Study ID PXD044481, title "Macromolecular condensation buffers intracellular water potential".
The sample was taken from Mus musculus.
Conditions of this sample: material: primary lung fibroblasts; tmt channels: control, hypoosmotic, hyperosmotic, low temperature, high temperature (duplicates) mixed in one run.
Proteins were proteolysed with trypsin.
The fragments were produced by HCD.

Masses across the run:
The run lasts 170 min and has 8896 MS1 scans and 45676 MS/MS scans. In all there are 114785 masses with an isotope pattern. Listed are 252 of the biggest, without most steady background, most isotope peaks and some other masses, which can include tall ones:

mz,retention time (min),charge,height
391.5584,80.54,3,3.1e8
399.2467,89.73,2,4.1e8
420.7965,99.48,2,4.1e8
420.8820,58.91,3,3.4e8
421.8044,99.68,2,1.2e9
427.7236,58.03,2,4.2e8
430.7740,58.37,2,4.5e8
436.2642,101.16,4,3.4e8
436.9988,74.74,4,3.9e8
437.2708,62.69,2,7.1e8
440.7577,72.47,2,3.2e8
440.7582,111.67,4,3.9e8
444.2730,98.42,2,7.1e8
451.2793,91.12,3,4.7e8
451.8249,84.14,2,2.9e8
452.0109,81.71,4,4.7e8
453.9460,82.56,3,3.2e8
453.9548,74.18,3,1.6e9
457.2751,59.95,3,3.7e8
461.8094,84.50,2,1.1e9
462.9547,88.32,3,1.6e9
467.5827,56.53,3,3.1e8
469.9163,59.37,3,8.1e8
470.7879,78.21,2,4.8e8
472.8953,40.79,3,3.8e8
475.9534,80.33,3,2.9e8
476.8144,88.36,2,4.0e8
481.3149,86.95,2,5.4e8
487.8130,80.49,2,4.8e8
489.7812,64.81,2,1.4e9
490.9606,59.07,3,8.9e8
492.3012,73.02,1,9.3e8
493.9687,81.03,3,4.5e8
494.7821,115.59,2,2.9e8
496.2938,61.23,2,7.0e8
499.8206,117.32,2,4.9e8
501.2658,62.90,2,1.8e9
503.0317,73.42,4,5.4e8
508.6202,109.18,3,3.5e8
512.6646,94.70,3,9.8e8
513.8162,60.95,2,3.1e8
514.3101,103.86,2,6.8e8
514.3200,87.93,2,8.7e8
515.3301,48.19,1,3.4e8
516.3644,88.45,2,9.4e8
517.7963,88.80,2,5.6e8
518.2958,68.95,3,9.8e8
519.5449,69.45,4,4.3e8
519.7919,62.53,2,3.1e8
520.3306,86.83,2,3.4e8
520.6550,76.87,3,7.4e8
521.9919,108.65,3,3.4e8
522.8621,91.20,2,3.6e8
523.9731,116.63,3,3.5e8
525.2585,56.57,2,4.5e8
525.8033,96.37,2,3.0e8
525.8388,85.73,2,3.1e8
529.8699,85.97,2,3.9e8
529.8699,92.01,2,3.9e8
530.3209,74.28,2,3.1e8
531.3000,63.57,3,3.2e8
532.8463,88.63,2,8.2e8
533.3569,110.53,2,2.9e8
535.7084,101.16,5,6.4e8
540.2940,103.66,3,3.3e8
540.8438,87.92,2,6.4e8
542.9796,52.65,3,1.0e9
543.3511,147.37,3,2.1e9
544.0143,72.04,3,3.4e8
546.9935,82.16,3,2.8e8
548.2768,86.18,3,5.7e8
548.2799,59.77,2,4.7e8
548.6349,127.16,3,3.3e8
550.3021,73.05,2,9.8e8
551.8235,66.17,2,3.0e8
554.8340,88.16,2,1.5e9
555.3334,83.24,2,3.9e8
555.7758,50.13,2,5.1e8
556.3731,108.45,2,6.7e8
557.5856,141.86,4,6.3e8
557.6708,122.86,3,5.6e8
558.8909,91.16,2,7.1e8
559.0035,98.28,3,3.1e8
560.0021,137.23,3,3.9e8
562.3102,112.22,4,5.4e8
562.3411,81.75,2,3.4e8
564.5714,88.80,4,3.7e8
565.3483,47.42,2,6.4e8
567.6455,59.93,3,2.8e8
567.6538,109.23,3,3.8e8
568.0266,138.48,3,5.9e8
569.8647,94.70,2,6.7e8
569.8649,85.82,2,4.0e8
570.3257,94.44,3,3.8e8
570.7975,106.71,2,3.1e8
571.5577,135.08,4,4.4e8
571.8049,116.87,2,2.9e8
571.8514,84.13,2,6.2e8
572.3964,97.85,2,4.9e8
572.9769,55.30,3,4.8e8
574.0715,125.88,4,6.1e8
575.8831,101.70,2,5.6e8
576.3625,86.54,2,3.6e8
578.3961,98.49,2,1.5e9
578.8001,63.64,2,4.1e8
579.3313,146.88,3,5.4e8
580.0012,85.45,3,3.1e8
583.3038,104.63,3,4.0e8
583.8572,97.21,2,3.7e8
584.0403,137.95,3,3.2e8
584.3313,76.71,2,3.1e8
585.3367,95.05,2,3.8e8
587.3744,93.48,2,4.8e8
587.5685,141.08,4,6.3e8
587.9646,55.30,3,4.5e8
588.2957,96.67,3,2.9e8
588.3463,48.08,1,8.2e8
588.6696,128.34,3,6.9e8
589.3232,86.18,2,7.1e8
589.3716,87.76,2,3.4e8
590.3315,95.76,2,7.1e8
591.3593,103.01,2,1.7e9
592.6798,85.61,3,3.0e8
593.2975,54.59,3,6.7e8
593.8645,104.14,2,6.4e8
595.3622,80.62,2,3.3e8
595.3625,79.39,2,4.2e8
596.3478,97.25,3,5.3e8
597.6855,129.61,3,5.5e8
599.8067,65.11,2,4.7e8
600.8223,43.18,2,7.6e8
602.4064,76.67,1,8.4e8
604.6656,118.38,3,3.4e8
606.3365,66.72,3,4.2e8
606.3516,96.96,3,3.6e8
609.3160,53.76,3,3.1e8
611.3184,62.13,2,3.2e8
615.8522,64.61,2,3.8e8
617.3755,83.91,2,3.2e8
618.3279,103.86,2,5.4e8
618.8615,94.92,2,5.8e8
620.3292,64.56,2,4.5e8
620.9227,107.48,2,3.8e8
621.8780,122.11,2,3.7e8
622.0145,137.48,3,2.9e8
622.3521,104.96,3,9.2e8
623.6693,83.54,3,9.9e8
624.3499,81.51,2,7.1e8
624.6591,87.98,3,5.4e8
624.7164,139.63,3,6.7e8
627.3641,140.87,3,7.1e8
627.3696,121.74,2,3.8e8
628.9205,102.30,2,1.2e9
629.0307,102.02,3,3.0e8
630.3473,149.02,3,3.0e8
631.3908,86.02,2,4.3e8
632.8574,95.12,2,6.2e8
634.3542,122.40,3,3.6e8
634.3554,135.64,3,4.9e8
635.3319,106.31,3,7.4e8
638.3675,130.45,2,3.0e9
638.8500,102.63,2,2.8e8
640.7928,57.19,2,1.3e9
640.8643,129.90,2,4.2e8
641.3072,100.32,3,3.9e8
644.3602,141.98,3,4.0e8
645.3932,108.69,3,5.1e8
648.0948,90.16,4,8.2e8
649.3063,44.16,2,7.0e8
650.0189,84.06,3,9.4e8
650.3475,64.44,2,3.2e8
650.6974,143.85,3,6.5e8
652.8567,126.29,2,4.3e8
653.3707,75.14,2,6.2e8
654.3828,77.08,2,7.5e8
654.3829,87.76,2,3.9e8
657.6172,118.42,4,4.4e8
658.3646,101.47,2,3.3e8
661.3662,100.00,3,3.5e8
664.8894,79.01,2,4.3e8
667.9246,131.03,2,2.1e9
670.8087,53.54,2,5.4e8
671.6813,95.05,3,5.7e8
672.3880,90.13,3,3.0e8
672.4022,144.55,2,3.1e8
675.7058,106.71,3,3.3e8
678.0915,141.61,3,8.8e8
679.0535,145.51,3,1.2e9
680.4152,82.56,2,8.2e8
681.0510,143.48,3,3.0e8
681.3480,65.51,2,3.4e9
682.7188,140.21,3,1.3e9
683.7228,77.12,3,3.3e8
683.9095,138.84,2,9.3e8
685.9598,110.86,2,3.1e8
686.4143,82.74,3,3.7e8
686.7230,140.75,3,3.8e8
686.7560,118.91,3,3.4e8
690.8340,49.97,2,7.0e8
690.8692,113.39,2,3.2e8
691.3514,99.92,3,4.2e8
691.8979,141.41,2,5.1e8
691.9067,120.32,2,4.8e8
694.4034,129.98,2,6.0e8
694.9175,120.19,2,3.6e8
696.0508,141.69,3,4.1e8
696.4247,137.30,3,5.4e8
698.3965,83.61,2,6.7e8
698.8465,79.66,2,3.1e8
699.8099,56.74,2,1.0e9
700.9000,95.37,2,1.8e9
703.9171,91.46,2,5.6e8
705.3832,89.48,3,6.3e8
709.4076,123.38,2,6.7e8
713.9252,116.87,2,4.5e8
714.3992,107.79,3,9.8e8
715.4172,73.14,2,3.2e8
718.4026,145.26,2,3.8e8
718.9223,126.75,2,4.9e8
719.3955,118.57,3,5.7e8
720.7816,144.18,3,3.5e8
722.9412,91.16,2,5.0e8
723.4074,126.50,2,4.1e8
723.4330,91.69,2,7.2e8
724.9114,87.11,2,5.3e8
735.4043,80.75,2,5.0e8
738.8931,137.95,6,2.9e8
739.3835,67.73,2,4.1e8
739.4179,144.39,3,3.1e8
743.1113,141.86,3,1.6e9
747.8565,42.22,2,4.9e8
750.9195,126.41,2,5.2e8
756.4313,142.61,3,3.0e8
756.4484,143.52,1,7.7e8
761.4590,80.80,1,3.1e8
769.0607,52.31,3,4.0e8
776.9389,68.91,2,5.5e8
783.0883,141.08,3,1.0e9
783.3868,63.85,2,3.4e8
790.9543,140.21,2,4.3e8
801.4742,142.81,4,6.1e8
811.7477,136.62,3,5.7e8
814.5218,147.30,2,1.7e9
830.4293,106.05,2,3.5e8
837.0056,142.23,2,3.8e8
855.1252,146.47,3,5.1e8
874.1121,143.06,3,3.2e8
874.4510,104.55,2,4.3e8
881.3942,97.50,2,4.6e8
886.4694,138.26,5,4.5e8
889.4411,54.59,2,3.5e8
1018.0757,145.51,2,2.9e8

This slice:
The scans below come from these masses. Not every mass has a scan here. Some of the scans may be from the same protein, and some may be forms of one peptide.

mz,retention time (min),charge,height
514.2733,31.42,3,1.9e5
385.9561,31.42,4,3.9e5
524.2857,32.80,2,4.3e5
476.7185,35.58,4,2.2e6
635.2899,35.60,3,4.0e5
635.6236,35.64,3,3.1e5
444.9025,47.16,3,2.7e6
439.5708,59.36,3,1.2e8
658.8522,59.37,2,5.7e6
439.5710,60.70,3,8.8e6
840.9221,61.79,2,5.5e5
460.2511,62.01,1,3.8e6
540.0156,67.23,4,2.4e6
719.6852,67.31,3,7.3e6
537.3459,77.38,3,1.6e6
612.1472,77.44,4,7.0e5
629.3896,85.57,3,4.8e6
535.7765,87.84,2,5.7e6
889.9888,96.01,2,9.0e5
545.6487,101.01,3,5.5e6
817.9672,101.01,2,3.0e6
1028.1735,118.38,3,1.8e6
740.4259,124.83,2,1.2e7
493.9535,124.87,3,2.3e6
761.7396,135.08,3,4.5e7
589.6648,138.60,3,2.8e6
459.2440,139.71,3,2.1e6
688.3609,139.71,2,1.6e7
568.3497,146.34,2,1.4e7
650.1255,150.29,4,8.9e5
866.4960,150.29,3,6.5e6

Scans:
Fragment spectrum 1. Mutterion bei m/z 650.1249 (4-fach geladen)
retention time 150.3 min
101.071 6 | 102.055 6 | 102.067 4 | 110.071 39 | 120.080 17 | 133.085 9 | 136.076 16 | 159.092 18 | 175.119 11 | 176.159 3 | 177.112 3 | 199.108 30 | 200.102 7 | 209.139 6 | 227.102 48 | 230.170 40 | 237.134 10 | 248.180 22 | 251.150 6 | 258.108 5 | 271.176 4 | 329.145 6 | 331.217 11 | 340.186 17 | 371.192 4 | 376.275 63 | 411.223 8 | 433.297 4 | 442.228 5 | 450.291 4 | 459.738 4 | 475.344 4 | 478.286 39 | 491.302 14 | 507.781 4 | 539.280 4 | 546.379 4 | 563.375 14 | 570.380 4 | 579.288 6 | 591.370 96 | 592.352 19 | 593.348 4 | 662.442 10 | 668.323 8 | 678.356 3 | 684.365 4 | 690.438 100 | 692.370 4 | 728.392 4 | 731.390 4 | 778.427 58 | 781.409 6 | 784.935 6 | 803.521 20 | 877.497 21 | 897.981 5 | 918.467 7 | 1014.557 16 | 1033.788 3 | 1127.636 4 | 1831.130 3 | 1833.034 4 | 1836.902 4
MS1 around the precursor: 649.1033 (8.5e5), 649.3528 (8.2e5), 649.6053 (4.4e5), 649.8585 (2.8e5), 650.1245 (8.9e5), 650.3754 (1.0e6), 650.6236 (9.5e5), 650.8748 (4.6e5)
Peptide call: [+229.1629]-TFLVIPELAQELHVWTDK[+229.1629] [confident, 99%]
Protein: Cytosolic purine 5'-nucleotidase (Nt5c2, Q3V1L4)
Matched peaks: [(376.275, "y1+ +K[+229.1629]"), (491.302, "y2+ +D"), (592.352, "y3+ +T"), (778.427, "y4+ +W"), (877.497, "y5+ +V"), (1014.557, "y6+ +H"), (507.781, "y6++"), (1127.636, "y7+ +L"), (728.392, "y10++ +AQE"), (784.935, "y11++ +L"), (897.981, "y13++ +PE"), (331.217, "b1+ +[+229.1629]-T"), (478.286, "b2+ +F"), (591.370, "b3+ +L"), (690.438, "b4+ +V"), (803.521, "b5+ +I"), (684.365, "y9-NH3++"), (450.291, "a2+"), (563.375, "a3+"), (662.442, "a4+"), (199.108, "int. PE-CO"), (200.102, "int. AQ"), (209.139, "int. HV-CO"), (227.102, "int. PE"), (237.134, "int. HV"), (251.150, "int. LH"), (258.108, "int. QE"), (329.145, "int. AQE"), (340.186, "int. IPE"), (371.192, "int. QEL"), (411.223, "int. PELA"), (442.228, "int. ELAQ"), (539.280, "int. PELAQ"), (668.323, "int. PELAQE"), (101.071, "Imm-Q"), (102.055, "Imm-E"), (110.071, "Imm-H"), (120.080, "Imm-F"), (159.092, "Imm-W"), (230.170, "whole tag")]

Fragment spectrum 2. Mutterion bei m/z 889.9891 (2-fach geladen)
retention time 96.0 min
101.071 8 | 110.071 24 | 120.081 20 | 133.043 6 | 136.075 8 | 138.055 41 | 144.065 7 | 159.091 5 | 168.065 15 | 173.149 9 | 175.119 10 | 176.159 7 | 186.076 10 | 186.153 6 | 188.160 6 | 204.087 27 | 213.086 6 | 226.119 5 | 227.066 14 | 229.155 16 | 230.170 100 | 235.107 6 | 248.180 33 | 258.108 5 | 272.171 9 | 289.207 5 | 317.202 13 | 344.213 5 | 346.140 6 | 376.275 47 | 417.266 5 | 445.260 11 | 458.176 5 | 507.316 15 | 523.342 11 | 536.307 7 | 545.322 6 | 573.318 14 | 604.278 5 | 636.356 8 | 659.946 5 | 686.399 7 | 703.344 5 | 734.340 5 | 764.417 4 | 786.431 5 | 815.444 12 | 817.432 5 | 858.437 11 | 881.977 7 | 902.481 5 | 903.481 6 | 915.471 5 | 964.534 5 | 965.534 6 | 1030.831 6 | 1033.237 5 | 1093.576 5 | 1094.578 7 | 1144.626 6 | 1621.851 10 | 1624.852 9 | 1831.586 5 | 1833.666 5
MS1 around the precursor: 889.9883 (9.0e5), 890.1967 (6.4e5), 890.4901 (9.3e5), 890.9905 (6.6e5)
Peptide call: [+229.1629]-SQQLESLQEMK[+229.1629] [confident, 99%]
Protein: Rab GTPase-binding effector protein 1 (Rabep1, O35551)
Matched peaks: [(376.275, "y1+ +K[+229.1629]"), (507.316, "y2+ +M"), (636.356, "y3+ +E"), (764.417, "y4+ +Q"), (964.534, "y6+ +SL"), (1093.576, "y7+ +E"), (317.202, "b1+ +[+229.1629]-S"), (445.260, "b2+ +Q"), (573.318, "b3+ +Q"), (686.399, "b4+ +L"), (815.444, "b5+ +E"), (902.481, "b6+ +S"), (289.207, "a1+"), (417.266, "a2+"), (545.322, "a3+"), (101.071, "Imm-Q"), (230.170, "whole tag"), (903.481, "b6+ isotope"), (965.534, "y6+ isotope"), (1094.578, "y7+ isotope")]

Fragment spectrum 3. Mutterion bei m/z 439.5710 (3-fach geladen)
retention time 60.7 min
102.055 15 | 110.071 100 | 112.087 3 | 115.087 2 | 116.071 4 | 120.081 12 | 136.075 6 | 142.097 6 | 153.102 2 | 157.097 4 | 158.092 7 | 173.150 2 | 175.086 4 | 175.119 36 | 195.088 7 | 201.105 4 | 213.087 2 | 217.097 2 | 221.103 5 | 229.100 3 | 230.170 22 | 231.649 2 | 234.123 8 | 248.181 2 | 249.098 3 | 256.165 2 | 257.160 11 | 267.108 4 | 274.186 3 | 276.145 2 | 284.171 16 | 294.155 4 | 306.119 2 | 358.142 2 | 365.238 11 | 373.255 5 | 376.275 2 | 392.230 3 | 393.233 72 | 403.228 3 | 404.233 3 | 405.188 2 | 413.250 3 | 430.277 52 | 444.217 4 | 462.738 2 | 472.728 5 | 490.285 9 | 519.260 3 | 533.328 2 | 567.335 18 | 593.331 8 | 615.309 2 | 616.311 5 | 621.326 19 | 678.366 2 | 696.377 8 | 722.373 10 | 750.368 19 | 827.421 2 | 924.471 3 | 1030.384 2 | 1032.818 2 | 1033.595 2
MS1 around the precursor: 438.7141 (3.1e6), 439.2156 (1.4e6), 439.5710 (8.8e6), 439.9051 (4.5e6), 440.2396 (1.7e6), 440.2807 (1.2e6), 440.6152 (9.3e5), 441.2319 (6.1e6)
Peptide call: [+229.1629]-YPMEHGVVR [confident, 99%]
Protein: Beta-centractin (Actr1b, Q8R5C5)
Matched peaks: [(175.119, "y1+ +R"), (274.186, "y2+ +V"), (373.255, "y3+ +V"), (430.277, "y4+ +G"), (567.335, "y5+ +H"), (284.171, "y5++"), (696.377, "y6+ +E"), (827.421, "y7+ +M"), (924.471, "y8+ +P"), (462.738, "y8++"), (393.233, "b1+ +[+229.1629]-Y"), (490.285, "b2+ +P"), (621.326, "b3+ +M"), (750.368, "b4+ +E"), (444.217, "b5++ +H"), (472.728, "b6++ +G"), (158.092, "y1-NH3+"), (257.160, "y2-NH3+"), (413.250, "y4-NH3+"), (678.366, "y6-H2O+"), (365.238, "a1+"), (593.331, "a3+"), (722.373, "a4+"), (157.097, "int. GV"), (195.088, "int. HG"), (201.105, "int. PM-CO"), (229.100, "int. PM"), (249.098, "int. EH-H2O"), (256.165, "int. GVV"), (267.108, "int. EH"), (294.155, "int. HGV"), (358.142, "int. PME"), (102.055, "Imm-E"), (110.071, "Imm-H"), (112.087, "Imm-R-NH3"), (136.075, "Imm-Y"), (230.170, "whole tag")]

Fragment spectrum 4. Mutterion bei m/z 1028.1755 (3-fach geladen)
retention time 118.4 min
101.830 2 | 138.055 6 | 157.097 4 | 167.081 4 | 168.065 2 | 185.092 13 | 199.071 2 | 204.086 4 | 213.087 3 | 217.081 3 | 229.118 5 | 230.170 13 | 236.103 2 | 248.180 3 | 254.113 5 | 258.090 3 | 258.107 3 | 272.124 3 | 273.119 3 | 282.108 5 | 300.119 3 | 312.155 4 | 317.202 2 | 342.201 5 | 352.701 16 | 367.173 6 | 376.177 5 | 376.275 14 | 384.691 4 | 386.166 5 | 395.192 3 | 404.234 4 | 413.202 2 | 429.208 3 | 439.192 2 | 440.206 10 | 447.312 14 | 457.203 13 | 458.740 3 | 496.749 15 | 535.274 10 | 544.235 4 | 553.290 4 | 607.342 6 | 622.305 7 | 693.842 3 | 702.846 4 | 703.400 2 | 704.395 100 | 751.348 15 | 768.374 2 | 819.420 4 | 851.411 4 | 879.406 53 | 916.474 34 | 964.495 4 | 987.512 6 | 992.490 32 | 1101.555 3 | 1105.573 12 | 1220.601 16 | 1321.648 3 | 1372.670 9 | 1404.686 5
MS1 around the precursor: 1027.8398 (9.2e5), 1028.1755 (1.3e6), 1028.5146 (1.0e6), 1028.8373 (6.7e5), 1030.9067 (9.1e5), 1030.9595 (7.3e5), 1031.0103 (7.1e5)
Peptide call: [+229.1629]-SSMSEQILDTTLSSPSSNAPDPC[+57.0215]AK[+229.1629] with an M+1 precursor [confident, 99%]
Protein: Nuclear envelope pore membrane protein POM 121 (Pom121, Q8K3Z9)
Matched peaks: [(376.275, "y1+ +K[+229.1629]"), (447.312, "y2+ +A"), (607.342, "y3+ +C[+57.0215]"), (704.395, "y4+ +P"), (352.701, "y4++"), (819.420, "y5+ +D"), (916.474, "y6+ +P"), (458.740, "y6++"), (987.512, "y7+ +A"), (1101.555, "y8+ +N"), (1372.670, "y11+ +PSS"), (317.202, "b1+ +[+229.1629]-S"), (404.234, "b2+ +S"), (535.274, "b3+ +M"), (622.305, "b4+ +S"), (751.348, "b5+ +E"), (879.406, "b6+ +Q"), (992.490, "b7+ +I"), (1105.573, "b8+ +L"), (1220.601, "b9+ +D"), (1321.648, "b10+ +T"), (1404.686, "b11-H2O+"), (851.411, "a6+"), (964.495, "a7+"), (157.097, "int. SP-CO"), (167.081, "int. SP-H2O"), (185.092, "int. SP"), (199.071, "int. SE-H2O"), (213.087, "int. PD"), (217.081, "int. SE"), (229.118, "int. LD"), (254.113, "int. SSP-H2O"), (258.090, "int. PC[+57.0215]"), (258.107, "int. EQ"), (272.124, "int. SSP"), (273.119, "int. SNA"), (342.201, "int. ILD"), (386.166, "int. PSSN"), (457.203, "int. PSSNA"), (230.170, "whole tag")]

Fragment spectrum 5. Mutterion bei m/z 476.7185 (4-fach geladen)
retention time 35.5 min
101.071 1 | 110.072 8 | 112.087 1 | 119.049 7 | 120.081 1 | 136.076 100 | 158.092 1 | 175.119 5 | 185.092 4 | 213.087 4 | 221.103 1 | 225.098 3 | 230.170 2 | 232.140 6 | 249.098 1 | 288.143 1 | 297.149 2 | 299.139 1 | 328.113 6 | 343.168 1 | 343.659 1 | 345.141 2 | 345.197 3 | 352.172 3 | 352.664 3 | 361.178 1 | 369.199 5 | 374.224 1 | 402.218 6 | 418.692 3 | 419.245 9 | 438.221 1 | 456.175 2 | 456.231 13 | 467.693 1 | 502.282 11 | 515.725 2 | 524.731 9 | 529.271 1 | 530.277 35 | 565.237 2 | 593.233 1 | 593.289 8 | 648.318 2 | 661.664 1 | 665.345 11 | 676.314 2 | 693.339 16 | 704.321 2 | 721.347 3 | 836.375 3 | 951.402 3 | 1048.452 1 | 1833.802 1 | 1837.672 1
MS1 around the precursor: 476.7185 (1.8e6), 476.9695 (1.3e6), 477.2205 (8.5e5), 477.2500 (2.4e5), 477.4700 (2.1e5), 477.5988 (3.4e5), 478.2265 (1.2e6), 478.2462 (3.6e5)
Peptide call: [+229.1629]-DGQYYPDDQHSHGR [confident, 99%]
Protein: Scaffold attachment factor B2 (Safb2, Q80YR5)
Matched peaks: [(175.119, "y1+ +R"), (232.140, "y2+ +G"), (369.199, "y3+ +H"), (456.231, "y4+ +S"), (593.289, "y5+ +H"), (297.149, "y5++"), (721.347, "y6+ +Q"), (361.178, "y6++"), (836.375, "y7+ +D"), (418.692, "y7++"), (951.402, "y8+ +D"), (1048.452, "y9+ +P"), (524.731, "y9++"), (345.197, "b1+ +[+229.1629]-D"), (402.218, "b2+ +G"), (530.277, "b3+ +Q"), (693.339, "b4+ +Y"), (158.092, "y1-NH3+"), (352.172, "y3-NH3+"), (438.221, "y4-H2O+"), (288.143, "y5-H2O++"), (704.321, "y6-NH3+"), (352.664, "y6-NH3++"), (467.693, "y8-NH3++"), (515.725, "y9-H2O++"), (676.314, "b4-NH3+"), (374.224, "a2+"), (502.282, "a3+"), (665.345, "a4+"), (185.092, "int. PD-CO"), (213.087, "int. PD"), (225.098, "int. HS"), (328.113, "int. PDD"), (456.175, "int. PDDQ"), (593.233, "int. PDDQH"), (101.071, "Imm-Q"), (110.072, "Imm-H"), (112.087, "Imm-R-NH3"), (136.076, "Imm-Y"), (230.170, "whole tag")]

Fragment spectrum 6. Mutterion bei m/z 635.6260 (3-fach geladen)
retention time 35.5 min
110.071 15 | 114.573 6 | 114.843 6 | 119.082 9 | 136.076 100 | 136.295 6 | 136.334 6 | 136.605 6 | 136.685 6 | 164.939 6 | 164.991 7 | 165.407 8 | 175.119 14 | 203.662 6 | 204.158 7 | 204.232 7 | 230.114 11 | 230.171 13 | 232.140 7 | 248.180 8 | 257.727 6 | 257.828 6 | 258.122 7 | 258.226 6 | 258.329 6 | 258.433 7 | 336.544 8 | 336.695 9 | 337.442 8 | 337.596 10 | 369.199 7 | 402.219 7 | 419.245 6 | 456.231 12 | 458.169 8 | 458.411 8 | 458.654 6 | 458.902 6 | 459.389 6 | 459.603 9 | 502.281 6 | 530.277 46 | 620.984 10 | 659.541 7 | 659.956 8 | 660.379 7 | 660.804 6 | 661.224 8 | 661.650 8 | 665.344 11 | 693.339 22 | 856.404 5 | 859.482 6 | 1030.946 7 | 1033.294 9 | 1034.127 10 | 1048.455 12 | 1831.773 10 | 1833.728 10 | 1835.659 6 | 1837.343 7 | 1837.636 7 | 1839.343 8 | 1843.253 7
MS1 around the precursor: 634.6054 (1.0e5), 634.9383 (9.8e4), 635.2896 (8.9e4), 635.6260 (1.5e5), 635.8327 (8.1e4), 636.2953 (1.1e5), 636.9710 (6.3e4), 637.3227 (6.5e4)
Peptide call: [+229.1629]-DGQYYPDDQHSHGR with an M+1 precursor [probable, 90%]
Protein: Scaffold attachment factor B2 (Safb2, Q80YR5)
Matched peaks: [(175.119, "y1+ +R"), (232.140, "y2+ +G"), (369.199, "y3+ +H"), (456.231, "y4+ +S"), (1048.455, "y9+"), (402.219, "b2+ +[+229.1629]-DG"), (530.277, "b3+ +Q"), (693.339, "b4+ +Y"), (856.404, "b5+ +Y"), (502.281, "a3+"), (665.344, "a4+"), (110.071, "Imm-H"), (136.076, "Imm-Y"), (230.171, "whole tag")]

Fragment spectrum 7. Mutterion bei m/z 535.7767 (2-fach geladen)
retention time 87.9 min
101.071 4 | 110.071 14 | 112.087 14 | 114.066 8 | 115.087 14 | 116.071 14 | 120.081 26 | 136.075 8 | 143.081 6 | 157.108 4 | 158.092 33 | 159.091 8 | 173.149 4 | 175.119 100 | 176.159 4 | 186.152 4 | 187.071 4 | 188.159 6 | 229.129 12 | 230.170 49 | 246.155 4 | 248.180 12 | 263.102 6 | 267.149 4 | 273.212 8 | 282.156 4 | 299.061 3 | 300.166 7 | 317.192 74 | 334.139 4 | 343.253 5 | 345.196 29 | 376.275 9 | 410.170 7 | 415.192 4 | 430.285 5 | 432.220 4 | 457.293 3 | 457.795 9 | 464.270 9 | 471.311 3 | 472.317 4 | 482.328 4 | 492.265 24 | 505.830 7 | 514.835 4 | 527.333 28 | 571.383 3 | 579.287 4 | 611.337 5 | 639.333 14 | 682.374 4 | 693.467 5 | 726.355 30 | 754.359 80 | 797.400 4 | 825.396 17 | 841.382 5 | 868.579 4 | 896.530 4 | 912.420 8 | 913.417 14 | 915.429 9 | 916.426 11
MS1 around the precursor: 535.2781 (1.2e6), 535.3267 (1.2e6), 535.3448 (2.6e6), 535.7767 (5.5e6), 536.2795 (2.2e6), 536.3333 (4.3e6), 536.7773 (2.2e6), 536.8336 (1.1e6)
Peptide call: [+229.1629]-DFFDAAR [confident, 99%]
Protein: GPI ethanolamine phosphate transferase 1 (Pign, Q9R1S3)
Matched peaks: [(175.119, "y1+ +R"), (246.155, "y2+ +A"), (317.192, "y3+ +A"), (432.220, "y4+ +D"), (579.287, "y5+ +F"), (726.355, "y6+ +F"), (345.196, "b1+ +[+229.1629]-D"), (492.265, "b2+ +F"), (639.333, "b3+ +F"), (754.359, "b4+ +D"), (825.396, "b5+ +A"), (157.108, "y1-H2O+"), (158.092, "y1-NH3+"), (229.129, "y2-NH3+"), (300.166, "y3-NH3+"), (415.192, "y4-NH3+"), (464.270, "a2+"), (611.337, "a3+"), (797.400, "a5+"), (115.087, "int. AA-CO"), (143.081, "int. AA"), (187.071, "int. DA"), (263.102, "int. FD"), (334.139, "int. FDA"), (410.170, "int. FFD"), (112.087, "Imm-R-NH3"), (120.081, "Imm-F"), (230.170, "whole tag")]

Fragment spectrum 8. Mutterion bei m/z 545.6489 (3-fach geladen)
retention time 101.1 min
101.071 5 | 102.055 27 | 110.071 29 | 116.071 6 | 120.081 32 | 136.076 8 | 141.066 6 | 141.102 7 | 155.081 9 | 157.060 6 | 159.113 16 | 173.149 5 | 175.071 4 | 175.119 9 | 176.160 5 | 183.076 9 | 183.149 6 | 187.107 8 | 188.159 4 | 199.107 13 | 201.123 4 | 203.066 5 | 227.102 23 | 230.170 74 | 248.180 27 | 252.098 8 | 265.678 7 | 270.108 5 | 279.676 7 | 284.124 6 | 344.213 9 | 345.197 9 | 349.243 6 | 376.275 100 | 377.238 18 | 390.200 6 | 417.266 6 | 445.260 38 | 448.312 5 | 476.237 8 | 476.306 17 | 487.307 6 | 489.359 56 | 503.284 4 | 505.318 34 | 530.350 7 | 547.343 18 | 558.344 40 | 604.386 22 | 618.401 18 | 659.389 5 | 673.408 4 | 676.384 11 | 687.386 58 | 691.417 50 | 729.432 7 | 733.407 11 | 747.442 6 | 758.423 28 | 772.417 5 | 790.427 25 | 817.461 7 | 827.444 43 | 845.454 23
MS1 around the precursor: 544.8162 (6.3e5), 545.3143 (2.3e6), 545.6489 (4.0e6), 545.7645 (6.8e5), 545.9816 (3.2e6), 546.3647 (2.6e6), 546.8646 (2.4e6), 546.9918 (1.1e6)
Peptide call: [+229.1629]-NTLEASVSDLK[+229.1629] [confident, 99%]
Protein: Scaffold attachment factor B2 (Safb2, Q80YR5)
Matched peaks: [(376.275, "y1+ +K[+229.1629]"), (489.359, "y2+ +L"), (604.386, "y3+ +D"), (691.417, "y4+ +S"), (344.213, "b1+ +[+229.1629]-N"), (445.260, "b2+ +T"), (558.344, "b3+ +L"), (687.386, "b4+ +E"), (758.423, "b5+ +A"), (845.454, "b6+ +S"), (673.408, "y4-H2O+"), (827.444, "b6-H2O+"), (417.266, "a2+"), (530.350, "a3+"), (659.389, "a4+"), (817.461, "a6+"), (159.113, "int. SV-CO"), (175.071, "int. SD-CO"), (187.107, "int. SV"), (203.066, "int. SD"), (102.055, "Imm-E"), (230.170, "whole tag")]

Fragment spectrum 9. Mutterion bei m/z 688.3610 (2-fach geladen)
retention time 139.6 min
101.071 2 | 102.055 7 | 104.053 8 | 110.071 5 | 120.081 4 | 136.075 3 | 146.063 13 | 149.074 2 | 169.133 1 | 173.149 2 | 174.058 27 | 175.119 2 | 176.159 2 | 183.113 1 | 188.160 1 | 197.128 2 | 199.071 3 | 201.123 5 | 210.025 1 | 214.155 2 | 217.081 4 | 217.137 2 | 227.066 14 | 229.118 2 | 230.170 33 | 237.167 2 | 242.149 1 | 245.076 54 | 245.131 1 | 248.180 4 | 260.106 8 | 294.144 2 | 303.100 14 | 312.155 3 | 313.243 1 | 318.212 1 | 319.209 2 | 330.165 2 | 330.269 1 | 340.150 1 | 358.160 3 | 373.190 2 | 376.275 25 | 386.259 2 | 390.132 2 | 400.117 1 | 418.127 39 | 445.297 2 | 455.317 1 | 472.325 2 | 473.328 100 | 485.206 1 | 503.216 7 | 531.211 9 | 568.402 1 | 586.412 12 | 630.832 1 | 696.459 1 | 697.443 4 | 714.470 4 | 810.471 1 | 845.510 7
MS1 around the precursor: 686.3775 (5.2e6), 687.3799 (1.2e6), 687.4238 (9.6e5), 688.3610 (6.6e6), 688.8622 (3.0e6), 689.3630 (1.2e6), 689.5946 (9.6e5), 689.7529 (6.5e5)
Peptide call: [+42.0106]-MEDIMQLPK[+229.1629] [confident, 99%]
Protein: Replication protein A 14 kDa subunit (Rpa3, Q9CQ71)
Matched peaks: [(376.275, "y1+ +K[+229.1629]"), (473.328, "y2+ +P"), (586.412, "y3+ +L"), (714.470, "y4+ +Q"), (845.510, "y5+ +M"), (174.058, "b1+ +[+42.0106]-M"), (303.100, "b2+ +E"), (418.127, "b3+ +D"), (531.211, "b4+ +I"), (455.317, "y2-H2O+"), (568.402, "y3-H2O+"), (696.459, "y4-H2O+"), (697.443, "y4-NH3+"), (400.117, "b3-H2O+"), (146.063, "a1+"), (390.132, "a3+"), (503.216, "a4+"), (201.123, "int. DI-CO"), (214.155, "int. QL-CO"), (217.081, "int. ED-CO"), (217.137, "int. IM-CO"), (227.066, "int. ED-H2O"), (229.118, "int. DI"), (242.149, "int. QL"), (245.076, "int. ED"), (245.131, "int. IM"), (260.106, "int. MQ"), (340.150, "int. EDI-H2O"), (358.160, "int. EDI"), (373.190, "int. IMQ"), (101.071, "Imm-Q"), (102.055, "Imm-E"), (104.053, "Imm-M"), (230.170, "whole tag")]

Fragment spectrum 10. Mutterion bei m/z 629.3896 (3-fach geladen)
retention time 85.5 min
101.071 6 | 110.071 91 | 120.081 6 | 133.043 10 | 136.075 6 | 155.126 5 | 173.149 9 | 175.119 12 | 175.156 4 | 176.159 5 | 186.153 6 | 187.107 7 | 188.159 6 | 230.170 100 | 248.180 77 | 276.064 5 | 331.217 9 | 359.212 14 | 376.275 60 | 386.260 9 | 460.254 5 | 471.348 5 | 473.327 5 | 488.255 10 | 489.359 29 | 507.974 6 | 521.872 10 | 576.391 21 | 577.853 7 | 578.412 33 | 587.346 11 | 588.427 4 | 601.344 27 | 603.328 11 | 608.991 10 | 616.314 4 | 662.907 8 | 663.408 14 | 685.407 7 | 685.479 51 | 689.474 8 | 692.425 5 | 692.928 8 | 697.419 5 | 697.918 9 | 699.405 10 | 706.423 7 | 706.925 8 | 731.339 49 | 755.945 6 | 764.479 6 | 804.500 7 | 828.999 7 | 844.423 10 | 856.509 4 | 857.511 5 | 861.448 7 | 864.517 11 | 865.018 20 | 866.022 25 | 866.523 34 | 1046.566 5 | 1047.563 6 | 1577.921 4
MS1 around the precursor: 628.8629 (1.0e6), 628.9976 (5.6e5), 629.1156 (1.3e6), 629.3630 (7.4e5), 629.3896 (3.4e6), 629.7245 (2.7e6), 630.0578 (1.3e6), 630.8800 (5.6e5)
Peptide call: [+229.1629]-EEQDIK[+229.1629]PVIK[+229.1629] [confident, 99%]
Protein: Scaffold attachment factor B2 (Safb2, Q80YR5)
Matched peaks: [(376.275, "y1+ +K[+229.1629]"), (489.359, "y2+ +I"), (588.427, "y3+ +V"), (685.479, "y4+ +P"), (521.872, "y5++ +K[+229.1629]"), (578.412, "y6++ +I"), (764.479, "y9++ +EQD"), (359.212, "b1+ +[+229.1629]-E"), (488.255, "b2+ +E"), (616.314, "b3+ +Q"), (731.339, "b4+ +D"), (844.423, "b5+ +I"), (601.344, "b6++ +K[+229.1629]"), (699.405, "b8++ +PV"), (755.945, "b9++ +I"), (471.348, "y2-H2O+"), (331.217, "a1+"), (101.071, "Imm-Q"), (230.170, "whole tag")]

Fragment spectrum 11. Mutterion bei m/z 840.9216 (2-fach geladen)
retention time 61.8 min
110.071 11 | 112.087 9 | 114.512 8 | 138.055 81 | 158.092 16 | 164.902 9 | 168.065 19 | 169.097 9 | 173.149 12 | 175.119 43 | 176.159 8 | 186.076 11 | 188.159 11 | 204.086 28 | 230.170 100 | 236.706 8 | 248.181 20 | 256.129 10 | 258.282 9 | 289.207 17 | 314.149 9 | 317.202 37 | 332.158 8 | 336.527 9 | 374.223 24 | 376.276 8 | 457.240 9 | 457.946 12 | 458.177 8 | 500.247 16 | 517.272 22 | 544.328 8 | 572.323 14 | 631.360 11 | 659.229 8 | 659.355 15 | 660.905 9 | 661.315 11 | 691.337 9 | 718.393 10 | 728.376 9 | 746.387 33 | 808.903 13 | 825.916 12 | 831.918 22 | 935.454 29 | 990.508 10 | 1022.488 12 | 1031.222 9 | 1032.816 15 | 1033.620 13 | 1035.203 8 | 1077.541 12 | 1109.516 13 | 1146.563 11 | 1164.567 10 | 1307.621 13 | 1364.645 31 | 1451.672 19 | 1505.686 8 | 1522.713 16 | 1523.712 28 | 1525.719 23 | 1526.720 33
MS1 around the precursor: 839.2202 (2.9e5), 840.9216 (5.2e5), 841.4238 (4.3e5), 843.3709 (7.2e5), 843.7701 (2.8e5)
Peptide call: [+229.1629]-SGPTSSPFSSPASSR [confident, 99%]
Protein: Nuclear envelope pore membrane protein POM 121 (Pom121, Q8K3Z9)
Matched peaks: [(175.119, "y1+ +R"), (517.272, "y5+"), (691.337, "y7+ +SS"), (935.454, "y9+ +PF"), (1022.488, "y10+ +S"), (1109.516, "y11+ +S"), (1307.621, "y13+ +PT"), (1364.645, "y14+ +G"), (317.202, "b1+ +[+229.1629]-S"), (374.223, "b2+ +G"), (572.323, "b4+ +PT"), (659.355, "b5+ +S"), (746.387, "b6+ +S"), (990.508, "b8+ +PF"), (1077.541, "b9+ +S"), (1164.567, "b10+ +S"), (158.092, "y1-NH3+"), (332.158, "y3-NH3+"), (500.247, "y5-NH3+"), (728.376, "b6-H2O+"), (1146.563, "b10-H2O+"), (289.207, "a1+"), (544.328, "a4+"), (631.360, "a5+"), (718.393, "a6+"), (831.918, "prec-H2O++"), (256.129, "int. GPT"), (112.087, "Imm-R-NH3"), (230.170, "whole tag")]

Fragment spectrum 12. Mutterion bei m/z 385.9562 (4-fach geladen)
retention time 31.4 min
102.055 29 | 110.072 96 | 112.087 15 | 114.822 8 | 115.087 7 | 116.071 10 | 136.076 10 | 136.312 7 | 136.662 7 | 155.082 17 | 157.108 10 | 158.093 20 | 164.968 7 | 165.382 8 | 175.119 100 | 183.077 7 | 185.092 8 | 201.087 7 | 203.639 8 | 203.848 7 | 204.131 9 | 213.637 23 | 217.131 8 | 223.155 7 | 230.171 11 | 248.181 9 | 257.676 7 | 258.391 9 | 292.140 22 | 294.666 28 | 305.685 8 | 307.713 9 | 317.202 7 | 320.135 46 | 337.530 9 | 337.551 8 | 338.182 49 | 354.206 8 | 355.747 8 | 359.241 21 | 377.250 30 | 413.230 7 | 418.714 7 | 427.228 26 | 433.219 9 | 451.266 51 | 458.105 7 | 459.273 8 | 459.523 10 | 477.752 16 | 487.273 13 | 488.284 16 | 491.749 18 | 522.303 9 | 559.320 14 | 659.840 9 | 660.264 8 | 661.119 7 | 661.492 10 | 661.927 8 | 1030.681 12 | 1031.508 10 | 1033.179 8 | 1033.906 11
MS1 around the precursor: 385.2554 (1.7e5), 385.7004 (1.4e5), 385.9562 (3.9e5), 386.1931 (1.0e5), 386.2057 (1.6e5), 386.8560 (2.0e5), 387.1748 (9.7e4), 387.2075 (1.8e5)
Peptide call: [+229.1629]-RSHENEAEALR [confident, 99%]
Protein: Unconventional myosin-Va (Myo5a, Q99104)
Matched peaks: [(175.119, "y1+ +R"), (359.241, "y3+ +AL"), (488.284, "y4+ +E"), (559.320, "y5+ +A"), (305.685, "b3++ +[+229.1629]-RSH"), (427.228, "b5++ +EN"), (491.749, "b6++ +E"), (157.108, "y1-H2O+"), (158.093, "y1-NH3+"), (418.714, "b5-NH3++"), (102.055, "Imm-E"), (110.072, "Imm-H"), (112.087, "Imm-R-NH3"), (230.171, "whole tag")]

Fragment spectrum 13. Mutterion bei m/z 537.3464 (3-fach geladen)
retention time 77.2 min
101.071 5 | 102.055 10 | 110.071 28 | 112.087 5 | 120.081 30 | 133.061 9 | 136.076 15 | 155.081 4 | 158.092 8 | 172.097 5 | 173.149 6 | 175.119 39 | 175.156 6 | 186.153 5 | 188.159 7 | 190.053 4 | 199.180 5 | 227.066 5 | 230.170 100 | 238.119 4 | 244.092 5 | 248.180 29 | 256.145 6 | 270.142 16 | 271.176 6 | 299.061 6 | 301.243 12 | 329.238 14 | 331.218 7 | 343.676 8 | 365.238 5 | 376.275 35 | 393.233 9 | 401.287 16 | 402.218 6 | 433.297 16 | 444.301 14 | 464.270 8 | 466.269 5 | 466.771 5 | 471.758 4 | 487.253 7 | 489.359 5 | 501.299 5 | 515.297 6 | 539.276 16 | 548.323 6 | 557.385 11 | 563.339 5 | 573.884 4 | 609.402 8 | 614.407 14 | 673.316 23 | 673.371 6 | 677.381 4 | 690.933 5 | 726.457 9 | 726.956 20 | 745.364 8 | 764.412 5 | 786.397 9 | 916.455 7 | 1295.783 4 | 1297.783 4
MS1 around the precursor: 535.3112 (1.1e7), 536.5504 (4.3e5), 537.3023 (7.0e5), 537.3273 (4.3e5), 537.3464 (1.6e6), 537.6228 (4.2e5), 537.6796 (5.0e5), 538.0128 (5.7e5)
Peptide call: [+229.1629]-YAVNSIK[+229.1629]K[+229.1629] [probable, 90%]
Protein: Hepatocyte growth factor-regulated tyrosine kinase substrate (Hgs, Q99LI8)
Matched peaks: [(376.275, "y1+ +K[+229.1629]"), (573.884, "y6++"), (609.402, "y7++ +A"), (393.233, "b1+ +[+229.1629]-Y"), (464.270, "b2+ +A"), (563.339, "b3+ +V"), (677.381, "b4+ +N"), (764.412, "b5+ +S"), (365.238, "a1+"), (136.076, "Imm-Y"), (230.170, "whole tag")]

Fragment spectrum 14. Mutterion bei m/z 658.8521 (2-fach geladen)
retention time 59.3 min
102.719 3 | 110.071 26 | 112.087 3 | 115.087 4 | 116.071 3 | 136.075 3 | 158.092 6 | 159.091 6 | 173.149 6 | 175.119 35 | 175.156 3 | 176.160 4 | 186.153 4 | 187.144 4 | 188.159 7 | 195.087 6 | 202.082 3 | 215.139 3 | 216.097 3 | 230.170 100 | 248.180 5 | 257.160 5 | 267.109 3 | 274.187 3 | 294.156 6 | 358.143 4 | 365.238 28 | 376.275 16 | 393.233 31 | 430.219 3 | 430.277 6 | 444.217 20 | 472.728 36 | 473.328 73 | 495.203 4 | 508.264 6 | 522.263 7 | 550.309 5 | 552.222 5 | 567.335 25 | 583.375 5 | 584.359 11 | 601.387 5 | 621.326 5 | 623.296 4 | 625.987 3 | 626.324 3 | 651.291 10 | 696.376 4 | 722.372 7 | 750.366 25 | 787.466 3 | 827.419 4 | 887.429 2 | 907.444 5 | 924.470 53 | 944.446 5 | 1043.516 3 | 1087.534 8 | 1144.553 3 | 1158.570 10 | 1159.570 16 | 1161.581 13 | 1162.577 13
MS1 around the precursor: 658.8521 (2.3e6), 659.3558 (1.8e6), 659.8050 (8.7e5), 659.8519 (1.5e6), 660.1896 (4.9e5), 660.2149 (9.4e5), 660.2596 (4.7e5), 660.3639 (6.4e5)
The same neutral mass as scan 3, in a different charge state. Recurring here: that scan's b6++, y1+, y2+, y4+, y5+, y6+, y7+ and y8+.
Peptide call: [+229.1629]-YPMEHGVVR [confident, 99%]
Protein: Beta-centractin (Actr1b, Q8R5C5)
Matched peaks: [(175.119, "y1+ +R"), (274.187, "y2+ +V"), (430.277, "y4+ +GV"), (567.335, "y5+ +H"), (696.376, "y6+ +E"), (827.419, "y7+ +M"), (924.470, "y8+ +P"), (393.233, "b1+ +[+229.1629]-Y"), (621.326, "b3+ +PM"), (750.366, "b4+ +E"), (887.429, "b5+ +H"), (444.217, "b5++"), (944.446, "b6+ +G"), (472.728, "b6++"), (1043.516, "b7+ +V"), (522.263, "b7++"), (158.092, "y1-NH3+"), (257.160, "y2-NH3+"), (550.309, "y5-NH3+"), (907.444, "y8-NH3+"), (365.238, "a1+"), (722.372, "a4+"), (195.087, "int. HG"), (267.109, "int. EH"), (294.156, "int. HGV"), (358.143, "int. PME"), (495.203, "int. PMEH"), (552.222, "int. PMEHG"), (651.291, "int. PMEHGV"), (110.071, "Imm-H"), (112.087, "Imm-R-NH3"), (136.075, "Imm-Y"), (230.170, "whole tag")]

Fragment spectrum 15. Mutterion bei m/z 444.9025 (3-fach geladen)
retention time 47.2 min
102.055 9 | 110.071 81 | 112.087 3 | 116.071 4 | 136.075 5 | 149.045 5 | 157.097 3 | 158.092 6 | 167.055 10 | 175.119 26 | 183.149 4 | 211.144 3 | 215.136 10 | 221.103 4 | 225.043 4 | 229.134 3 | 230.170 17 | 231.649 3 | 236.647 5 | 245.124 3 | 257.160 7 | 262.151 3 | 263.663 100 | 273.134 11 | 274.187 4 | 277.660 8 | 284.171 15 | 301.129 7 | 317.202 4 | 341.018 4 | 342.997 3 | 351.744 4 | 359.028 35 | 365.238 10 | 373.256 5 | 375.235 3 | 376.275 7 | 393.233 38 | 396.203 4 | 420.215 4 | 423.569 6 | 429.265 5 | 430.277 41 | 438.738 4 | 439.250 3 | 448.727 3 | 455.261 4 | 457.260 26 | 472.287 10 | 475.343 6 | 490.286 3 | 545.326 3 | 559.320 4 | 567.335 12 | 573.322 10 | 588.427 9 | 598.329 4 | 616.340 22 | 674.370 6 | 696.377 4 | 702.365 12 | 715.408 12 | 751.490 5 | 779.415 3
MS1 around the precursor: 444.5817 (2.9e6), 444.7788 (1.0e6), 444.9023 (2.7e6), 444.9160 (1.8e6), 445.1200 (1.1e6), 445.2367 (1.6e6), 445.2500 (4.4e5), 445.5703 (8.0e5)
Relative to scan 3, this peptide measures about 15.99 Da heavier. The peaks in common include scan 3's b2+, y1+, y2+, y3+, y4+, y5+, y5++ and y6+.
Peptide call: [+229.1629]-YPM[+15.9949]EHGVVR [confident, 99%]
Protein: Beta-centractin (Actr1b, Q8R5C5)
Matched peaks: [(175.119, "y1+ +R"), (274.187, "y2+ +V"), (373.256, "y3+ +V"), (430.277, "y4+ +G"), (567.335, "y5+ +H"), (284.171, "y5++"), (696.377, "y6+ +E"), (393.233, "b1+ +[+229.1629]-Y"), (490.286, "b2+ +P"), (158.092, "y1-NH3+"), (257.160, "y2-NH3+"), (779.415, "y7-CH4SO+"), (573.322, "b3-CH4SO+"), (702.365, "b4-CH4SO+"), (365.238, "a1+"), (423.569, "prec-CH4SO+++"), (102.055, "Imm-E"), (110.071, "Imm-H"), (112.087, "Imm-R-NH3"), (136.075, "Imm-Y"), (230.170, "whole tag")]

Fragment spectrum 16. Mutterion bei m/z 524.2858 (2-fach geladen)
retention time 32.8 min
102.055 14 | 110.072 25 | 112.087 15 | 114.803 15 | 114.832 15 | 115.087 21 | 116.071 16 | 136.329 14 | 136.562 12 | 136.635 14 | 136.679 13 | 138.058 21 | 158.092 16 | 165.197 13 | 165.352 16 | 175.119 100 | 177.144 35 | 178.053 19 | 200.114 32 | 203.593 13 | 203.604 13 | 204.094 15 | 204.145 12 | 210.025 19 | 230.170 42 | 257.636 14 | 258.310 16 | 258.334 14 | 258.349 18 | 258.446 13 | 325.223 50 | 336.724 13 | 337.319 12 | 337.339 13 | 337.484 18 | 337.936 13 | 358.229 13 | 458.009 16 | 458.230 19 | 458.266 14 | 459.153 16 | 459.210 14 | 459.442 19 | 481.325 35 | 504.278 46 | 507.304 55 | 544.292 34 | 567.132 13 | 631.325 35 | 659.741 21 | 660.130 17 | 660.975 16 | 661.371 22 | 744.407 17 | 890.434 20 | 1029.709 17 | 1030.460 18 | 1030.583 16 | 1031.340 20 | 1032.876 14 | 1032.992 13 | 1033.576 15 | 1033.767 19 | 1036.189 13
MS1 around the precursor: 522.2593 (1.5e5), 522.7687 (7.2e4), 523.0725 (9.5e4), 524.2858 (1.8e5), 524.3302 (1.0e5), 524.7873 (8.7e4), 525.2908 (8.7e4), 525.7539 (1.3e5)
Peptide call: [+229.1629]-QADSLER [likely, 70%]; other [unlikely, 30%]
Protein: Rab GTPase-binding effector protein 1 (Rabep1, O35551), if the peptide is right
Matched peaks: [(175.119, "y1+ +R"), (504.278, "y4+ +SLE"), (358.229, "b1+ +[+229.1629]-Q"), (544.292, "b3+ +AD"), (631.325, "b4+ +S"), (744.407, "b5+ +L"), (158.092, "y1-NH3+"), (102.055, "Imm-E"), (112.087, "Imm-R-NH3"), (230.170, "whole tag")]

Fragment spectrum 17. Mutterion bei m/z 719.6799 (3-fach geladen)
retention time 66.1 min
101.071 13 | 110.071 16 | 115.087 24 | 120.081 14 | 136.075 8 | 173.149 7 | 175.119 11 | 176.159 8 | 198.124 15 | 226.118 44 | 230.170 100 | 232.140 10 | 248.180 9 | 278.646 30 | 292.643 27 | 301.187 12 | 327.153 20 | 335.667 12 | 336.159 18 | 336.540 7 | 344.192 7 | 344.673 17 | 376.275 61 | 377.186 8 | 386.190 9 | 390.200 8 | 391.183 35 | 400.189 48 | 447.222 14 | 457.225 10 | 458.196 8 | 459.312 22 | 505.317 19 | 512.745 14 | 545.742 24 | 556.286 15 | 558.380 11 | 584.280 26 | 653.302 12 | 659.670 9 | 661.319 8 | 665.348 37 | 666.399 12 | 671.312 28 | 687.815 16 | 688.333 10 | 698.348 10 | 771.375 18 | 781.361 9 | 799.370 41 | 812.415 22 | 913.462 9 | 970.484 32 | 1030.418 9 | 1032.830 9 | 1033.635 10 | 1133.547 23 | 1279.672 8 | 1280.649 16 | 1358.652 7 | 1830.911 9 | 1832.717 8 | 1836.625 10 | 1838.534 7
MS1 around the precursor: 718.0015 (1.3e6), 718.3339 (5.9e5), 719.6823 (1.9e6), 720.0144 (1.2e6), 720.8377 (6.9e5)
Peptide call: [+229.1629]-C[+57.0215]GHSQPQYGTFC[+57.0215]EK[+229.1629] [confident, 99%]
Protein: N-sulfoglucosamine sulfohydrolase (Sgsh, Q9JHK6)
Matched peaks: [(376.275, "y1+ +K[+229.1629]"), (505.317, "y2+ +E"), (665.348, "y3+ +C[+57.0215]"), (812.415, "y4+ +F"), (913.462, "y5+ +T"), (970.484, "y6+ +G"), (1133.547, "y7+ +Y"), (1358.652, "y9+ +PQ"), (390.200, "b1+ +[+229.1629]-C[+57.0215]"), (447.222, "b2+ +G"), (584.280, "b3+ +H"), (292.643, "b3++"), (671.312, "b4+ +S"), (336.159, "b4++"), (799.370, "b5+ +Q"), (400.189, "b5++"), (512.745, "b7++ +PQ"), (653.302, "b4-H2O+"), (327.153, "b4-H2O++"), (781.361, "b5-H2O+"), (391.183, "b5-H2O++"), (556.286, "a3+"), (771.375, "a5+"), (198.124, "int. QP-CO"), (226.118, "int. QP"), (101.071, "Imm-Q"), (110.071, "Imm-H"), (120.081, "Imm-F"), (136.075, "Imm-Y"), (230.170, "whole tag")]

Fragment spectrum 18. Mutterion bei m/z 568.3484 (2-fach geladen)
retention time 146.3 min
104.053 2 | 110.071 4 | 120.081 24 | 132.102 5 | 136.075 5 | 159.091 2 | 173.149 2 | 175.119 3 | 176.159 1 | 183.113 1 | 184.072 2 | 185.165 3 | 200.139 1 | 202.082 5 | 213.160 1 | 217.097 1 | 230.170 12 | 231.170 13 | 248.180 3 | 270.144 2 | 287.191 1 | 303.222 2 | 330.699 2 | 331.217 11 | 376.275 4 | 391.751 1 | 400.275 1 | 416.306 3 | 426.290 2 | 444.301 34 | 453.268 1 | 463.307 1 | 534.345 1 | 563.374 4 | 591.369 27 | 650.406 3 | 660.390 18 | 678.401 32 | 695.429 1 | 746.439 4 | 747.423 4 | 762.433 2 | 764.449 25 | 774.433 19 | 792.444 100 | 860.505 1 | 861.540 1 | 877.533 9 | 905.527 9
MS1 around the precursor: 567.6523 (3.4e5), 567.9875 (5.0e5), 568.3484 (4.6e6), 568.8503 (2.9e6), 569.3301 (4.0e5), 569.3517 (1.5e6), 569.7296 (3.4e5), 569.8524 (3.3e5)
Peptide call: [+229.1629]-TLFSNIVL [confident, 99%]
Protein: Beta-centractin (Actr1b, Q8R5C5) (or a close relative)
Matched peaks: [(132.102, "y1+ +L"), (231.170, "y2+ +V"), (331.217, "b1+ +[+229.1629]-T"), (444.301, "b2+ +L"), (591.369, "b3+ +F"), (678.401, "b4+ +S"), (792.444, "b5+ +N"), (905.527, "b6+ +I"), (213.160, "y2-H2O+"), (426.290, "b2-H2O+"), (660.390, "b4-H2O+"), (774.433, "b5-H2O+"), (303.222, "a1+"), (416.306, "a2+"), (563.374, "a3+"), (650.406, "a4+"), (764.449, "a5+"), (877.533, "a6+"), (184.072, "int. SN-H2O"), (202.082, "int. SN"), (120.081, "Imm-F"), (230.170, "whole tag")]

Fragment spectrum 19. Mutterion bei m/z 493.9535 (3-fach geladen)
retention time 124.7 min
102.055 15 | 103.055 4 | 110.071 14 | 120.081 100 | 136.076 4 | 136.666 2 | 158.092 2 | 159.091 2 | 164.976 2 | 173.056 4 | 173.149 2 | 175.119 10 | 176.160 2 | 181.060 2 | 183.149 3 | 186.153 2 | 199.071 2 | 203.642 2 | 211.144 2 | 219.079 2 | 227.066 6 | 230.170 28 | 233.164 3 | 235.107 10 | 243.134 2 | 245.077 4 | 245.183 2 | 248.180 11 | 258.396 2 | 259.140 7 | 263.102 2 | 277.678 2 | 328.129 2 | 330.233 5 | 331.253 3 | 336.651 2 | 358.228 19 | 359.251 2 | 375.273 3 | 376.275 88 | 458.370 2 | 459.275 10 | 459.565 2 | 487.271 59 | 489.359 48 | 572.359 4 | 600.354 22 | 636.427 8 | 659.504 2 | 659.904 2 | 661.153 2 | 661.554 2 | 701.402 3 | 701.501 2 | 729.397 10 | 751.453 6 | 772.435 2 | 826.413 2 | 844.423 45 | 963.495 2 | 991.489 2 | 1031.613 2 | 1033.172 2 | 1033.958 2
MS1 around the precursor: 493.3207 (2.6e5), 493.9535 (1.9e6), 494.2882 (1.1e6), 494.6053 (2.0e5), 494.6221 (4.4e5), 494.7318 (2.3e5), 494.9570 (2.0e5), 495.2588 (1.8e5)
Peptide call: [+229.1629]-QELEDFLK[+229.1629] [confident, 99%]
Protein: Rab GTPase-binding effector protein 1 (Rabep1, O35551)
Matched peaks: [(376.275, "y1+ +K[+229.1629]"), (489.359, "y2+ +L"), (245.183, "y2++"), (636.427, "y3+ +F"), (751.453, "y4+ +D"), (358.228, "b1+ +[+229.1629]-Q"), (487.271, "b2+ +E"), (600.354, "b3+ +L"), (729.397, "b4+ +E"), (844.423, "b5+ +D"), (991.489, "b6+ +F"), (359.251, "y1-NH3+"), (826.413, "b5-H2O+"), (330.233, "a1+"), (459.275, "a2+"), (572.359, "a3+"), (701.402, "a4+"), (963.495, "a6+"), (227.066, "int. ED-H2O"), (235.107, "int. DF-CO"), (243.134, "int. EL"), (245.077, "int. ED"), (263.102, "int. DF"), (102.055, "Imm-E"), (120.081, "Imm-F"), (230.170, "whole tag")]

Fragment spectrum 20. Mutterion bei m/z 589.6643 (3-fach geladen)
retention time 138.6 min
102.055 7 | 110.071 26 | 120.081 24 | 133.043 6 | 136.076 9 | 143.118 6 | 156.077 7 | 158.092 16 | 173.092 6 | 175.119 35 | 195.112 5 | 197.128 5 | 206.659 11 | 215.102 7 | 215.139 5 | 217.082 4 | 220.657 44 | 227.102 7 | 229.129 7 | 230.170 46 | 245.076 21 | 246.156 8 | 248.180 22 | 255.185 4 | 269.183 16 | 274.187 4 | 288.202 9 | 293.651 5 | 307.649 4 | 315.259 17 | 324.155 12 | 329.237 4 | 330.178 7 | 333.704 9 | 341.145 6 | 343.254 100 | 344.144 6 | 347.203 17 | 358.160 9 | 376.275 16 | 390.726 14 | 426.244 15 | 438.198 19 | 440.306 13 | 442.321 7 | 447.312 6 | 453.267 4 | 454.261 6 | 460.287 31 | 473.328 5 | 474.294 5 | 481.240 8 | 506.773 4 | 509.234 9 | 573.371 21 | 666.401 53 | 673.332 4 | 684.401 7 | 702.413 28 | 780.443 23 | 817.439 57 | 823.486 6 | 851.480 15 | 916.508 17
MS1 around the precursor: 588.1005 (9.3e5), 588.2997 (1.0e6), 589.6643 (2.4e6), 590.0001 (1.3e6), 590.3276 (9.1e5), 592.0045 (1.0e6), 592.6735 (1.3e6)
Peptide call: [+229.1629]-IPPENAVDEILTAR [confident, 99%]
Protein: Phosphoprotein associated with glycosphingolipid-enriched microdomains 1 (Pag1, Q3U1F9)
Matched peaks: [(175.119, "y1+ +R"), (246.156, "y2+ +A"), (347.203, "y3+ +T"), (460.287, "y4+ +L"), (573.371, "y5+ +I"), (702.413, "y6+ +E"), (817.439, "y7+ +D"), (916.508, "y8+ +V"), (343.254, "b1+ +[+229.1629]-I"), (440.306, "b2+ +P"), (666.401, "b4+ +PE"), (780.443, "b5+ +N"), (851.480, "b6+ +A"), (158.092, "y1-NH3+"), (229.129, "y2-NH3+"), (330.178, "y3-NH3+"), (684.401, "y6-H2O+"), (315.259, "a1+"), (823.486, "a6+"), (173.092, "int. TA"), (195.112, "int. PP"), (197.128, "int. LT-H2O"), (215.102, "int. VD"), (215.139, "int. LT"), (217.082, "int. DE-CO"), (227.102, "int. PE"), (245.076, "int. DE"), (324.155, "int. PPE"), (341.145, "int. PEN"), (344.144, "int. VDE"), (358.160, "int. DEI"), (438.198, "int. PPEN"), (509.234, "int. PPENA"), (102.055, "Imm-E"), (230.170, "whole tag")]

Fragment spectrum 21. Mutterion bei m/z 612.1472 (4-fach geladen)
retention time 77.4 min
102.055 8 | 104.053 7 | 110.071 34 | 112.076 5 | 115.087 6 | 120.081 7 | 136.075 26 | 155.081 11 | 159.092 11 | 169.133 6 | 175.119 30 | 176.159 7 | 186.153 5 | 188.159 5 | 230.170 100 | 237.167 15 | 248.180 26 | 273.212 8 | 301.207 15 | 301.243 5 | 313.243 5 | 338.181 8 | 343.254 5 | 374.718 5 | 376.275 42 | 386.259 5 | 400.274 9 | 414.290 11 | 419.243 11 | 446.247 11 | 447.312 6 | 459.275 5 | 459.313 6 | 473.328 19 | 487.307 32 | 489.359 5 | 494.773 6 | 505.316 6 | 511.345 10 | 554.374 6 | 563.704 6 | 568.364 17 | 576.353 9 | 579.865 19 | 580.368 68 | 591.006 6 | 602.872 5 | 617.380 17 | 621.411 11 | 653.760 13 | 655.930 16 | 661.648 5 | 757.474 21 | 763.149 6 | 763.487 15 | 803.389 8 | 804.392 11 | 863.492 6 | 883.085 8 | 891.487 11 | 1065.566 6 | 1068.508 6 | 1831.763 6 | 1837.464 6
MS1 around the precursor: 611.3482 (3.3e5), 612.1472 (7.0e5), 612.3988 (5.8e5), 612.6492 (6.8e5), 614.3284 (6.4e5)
Peptide call: [+42.0106]-SK[+229.1629]PPPK[+229.1629]PVK[+229.1629]PGQVK[+229.1629] [probable, 90%]
Protein: Osteoclast-stimulating factor 1 (Ostf1, Q62422)
Matched peaks: [(376.275, "y1+ +K[+229.1629]"), (757.474, "y5+"), (655.930, "y8++ +PVK[+229.1629]"), (883.085, "y10++ +PK[+229.1629]"), (621.411, "y11+++ +P"), (653.760, "y12+++ +P"), (487.307, "b2+ +[+42.0106]-SK[+229.1629]"), (568.364, "b6++"), (563.704, "b9+++ +PVK[+229.1629]"), (102.055, "a1+"), (459.313, "a2+"), (230.170, "whole tag")]

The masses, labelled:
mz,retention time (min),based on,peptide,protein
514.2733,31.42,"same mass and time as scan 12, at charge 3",[+229.1629]-RSHENEAEALR,Myo5a
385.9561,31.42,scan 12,[+229.1629]-RSHENEAEALR,Myo5a
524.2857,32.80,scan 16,[+229.1629]-QADSLER (uncertain),"Rabep1, if the peptide is right"
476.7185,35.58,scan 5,[+229.1629]-DGQYYPDDQHSHGR,Safb2
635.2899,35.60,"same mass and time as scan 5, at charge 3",[+229.1629]-DGQYYPDDQHSHGR,Safb2
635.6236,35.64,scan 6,[+229.1629]-DGQYYPDDQHSHGR with an M+1 precursor,Safb2
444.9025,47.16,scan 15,[+229.1629]-YPM[+15.9949]EHGVVR,Actr1b
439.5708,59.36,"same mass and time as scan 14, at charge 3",[+229.1629]-YPMEHGVVR,Actr1b
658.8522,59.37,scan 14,[+229.1629]-YPMEHGVVR,Actr1b
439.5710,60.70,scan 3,[+229.1629]-YPMEHGVVR,Actr1b
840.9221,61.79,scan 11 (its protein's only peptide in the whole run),[+229.1629]-SGPTSSPFSSPASSR,Pom121 (rests on one peptide)
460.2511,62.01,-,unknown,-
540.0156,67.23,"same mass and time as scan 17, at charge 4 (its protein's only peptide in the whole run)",[+229.1629]-C[+57.0215]GHSQPQYGTFC[+57.0215]EK[+229.1629],Sgsh (rests on one peptide)
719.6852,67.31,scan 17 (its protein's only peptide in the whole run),[+229.1629]-C[+57.0215]GHSQPQYGTFC[+57.0215]EK[+229.1629],Sgsh (rests on one peptide)
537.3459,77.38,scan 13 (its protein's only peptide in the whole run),[+229.1629]-YAVNSIK[+229.1629]K[+229.1629],Hgs (rests on one peptide)
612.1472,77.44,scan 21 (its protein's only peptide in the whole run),[+42.0106]-SK[+229.1629]PPPK[+229.1629]PVK[+229.1629]PGQVK[+229.1629],Ostf1 (rests on one peptide)
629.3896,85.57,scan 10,[+229.1629]-EEQDIK[+229.1629]PVIK[+229.1629],Safb2
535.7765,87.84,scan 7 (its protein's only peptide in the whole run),[+229.1629]-DFFDAAR,Pign (rests on one peptide)
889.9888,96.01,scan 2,[+229.1629]-SQQLESLQEMK[+229.1629],Rabep1
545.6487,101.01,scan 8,[+229.1629]-NTLEASVSDLK[+229.1629],Safb2
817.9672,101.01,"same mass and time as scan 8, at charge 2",[+229.1629]-NTLEASVSDLK[+229.1629],Safb2
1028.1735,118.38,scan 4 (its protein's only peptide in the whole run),[+229.1629]-SSMSEQILDTTLSSPSSNAPDPC[+57.0215]AK[+229.1629] with an M+1 precursor,Pom121 (rests on one peptide)
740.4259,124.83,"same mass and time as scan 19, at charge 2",[+229.1629]-QELEDFLK[+229.1629],Rabep1
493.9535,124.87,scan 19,[+229.1629]-QELEDFLK[+229.1629],Rabep1
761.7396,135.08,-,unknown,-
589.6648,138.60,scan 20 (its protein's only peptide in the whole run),[+229.1629]-IPPENAVDEILTAR,Pag1 (rests on one peptide)
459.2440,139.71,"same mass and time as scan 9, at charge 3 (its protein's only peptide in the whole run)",[+42.0106]-MEDIMQLPK[+229.1629],Rpa3 (rests on one peptide)
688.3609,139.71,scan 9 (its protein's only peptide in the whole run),[+42.0106]-MEDIMQLPK[+229.1629],Rpa3 (rests on one peptide)
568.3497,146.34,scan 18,[+229.1629]-TLFSNIVL,Actr1b (or a close relative)
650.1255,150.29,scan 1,[+229.1629]-TFLVIPELAQELHVWTDK[+229.1629],Nt5c2
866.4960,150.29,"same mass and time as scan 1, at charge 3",[+229.1629]-TFLVIPELAQELHVWTDK[+229.1629],Nt5c2

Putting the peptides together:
- Scans 2 and 19: 2 peptides of Rab GTPase-binding effector protein 1 (Rabep1, O35551). These scans cover residues 579-586 and 766-776 of its 862 residues. Scan 16 may belong here too.
- Scans 3, 14, 15 and 18: 2 peptides of Beta-centractin (Actr1b, Q8R5C5). These scans cover residues 73-81 and 293-300 of its 376 residues. 1 of the peptides could also come from a close relative.
- Scans 4 and 11: 2 peptides of Nuclear envelope pore membrane protein POM 121 (Pom121, Q8K3Z9). These scans cover residues 260-284 and 404-418 of its 1200 residues.
- Scans 5, 6, 8 and 10: 3 peptides of Scaffold attachment factor B2 (Safb2, Q80YR5). These scans cover residues 184-194, 430-439 and 837-850 of its 991 residues.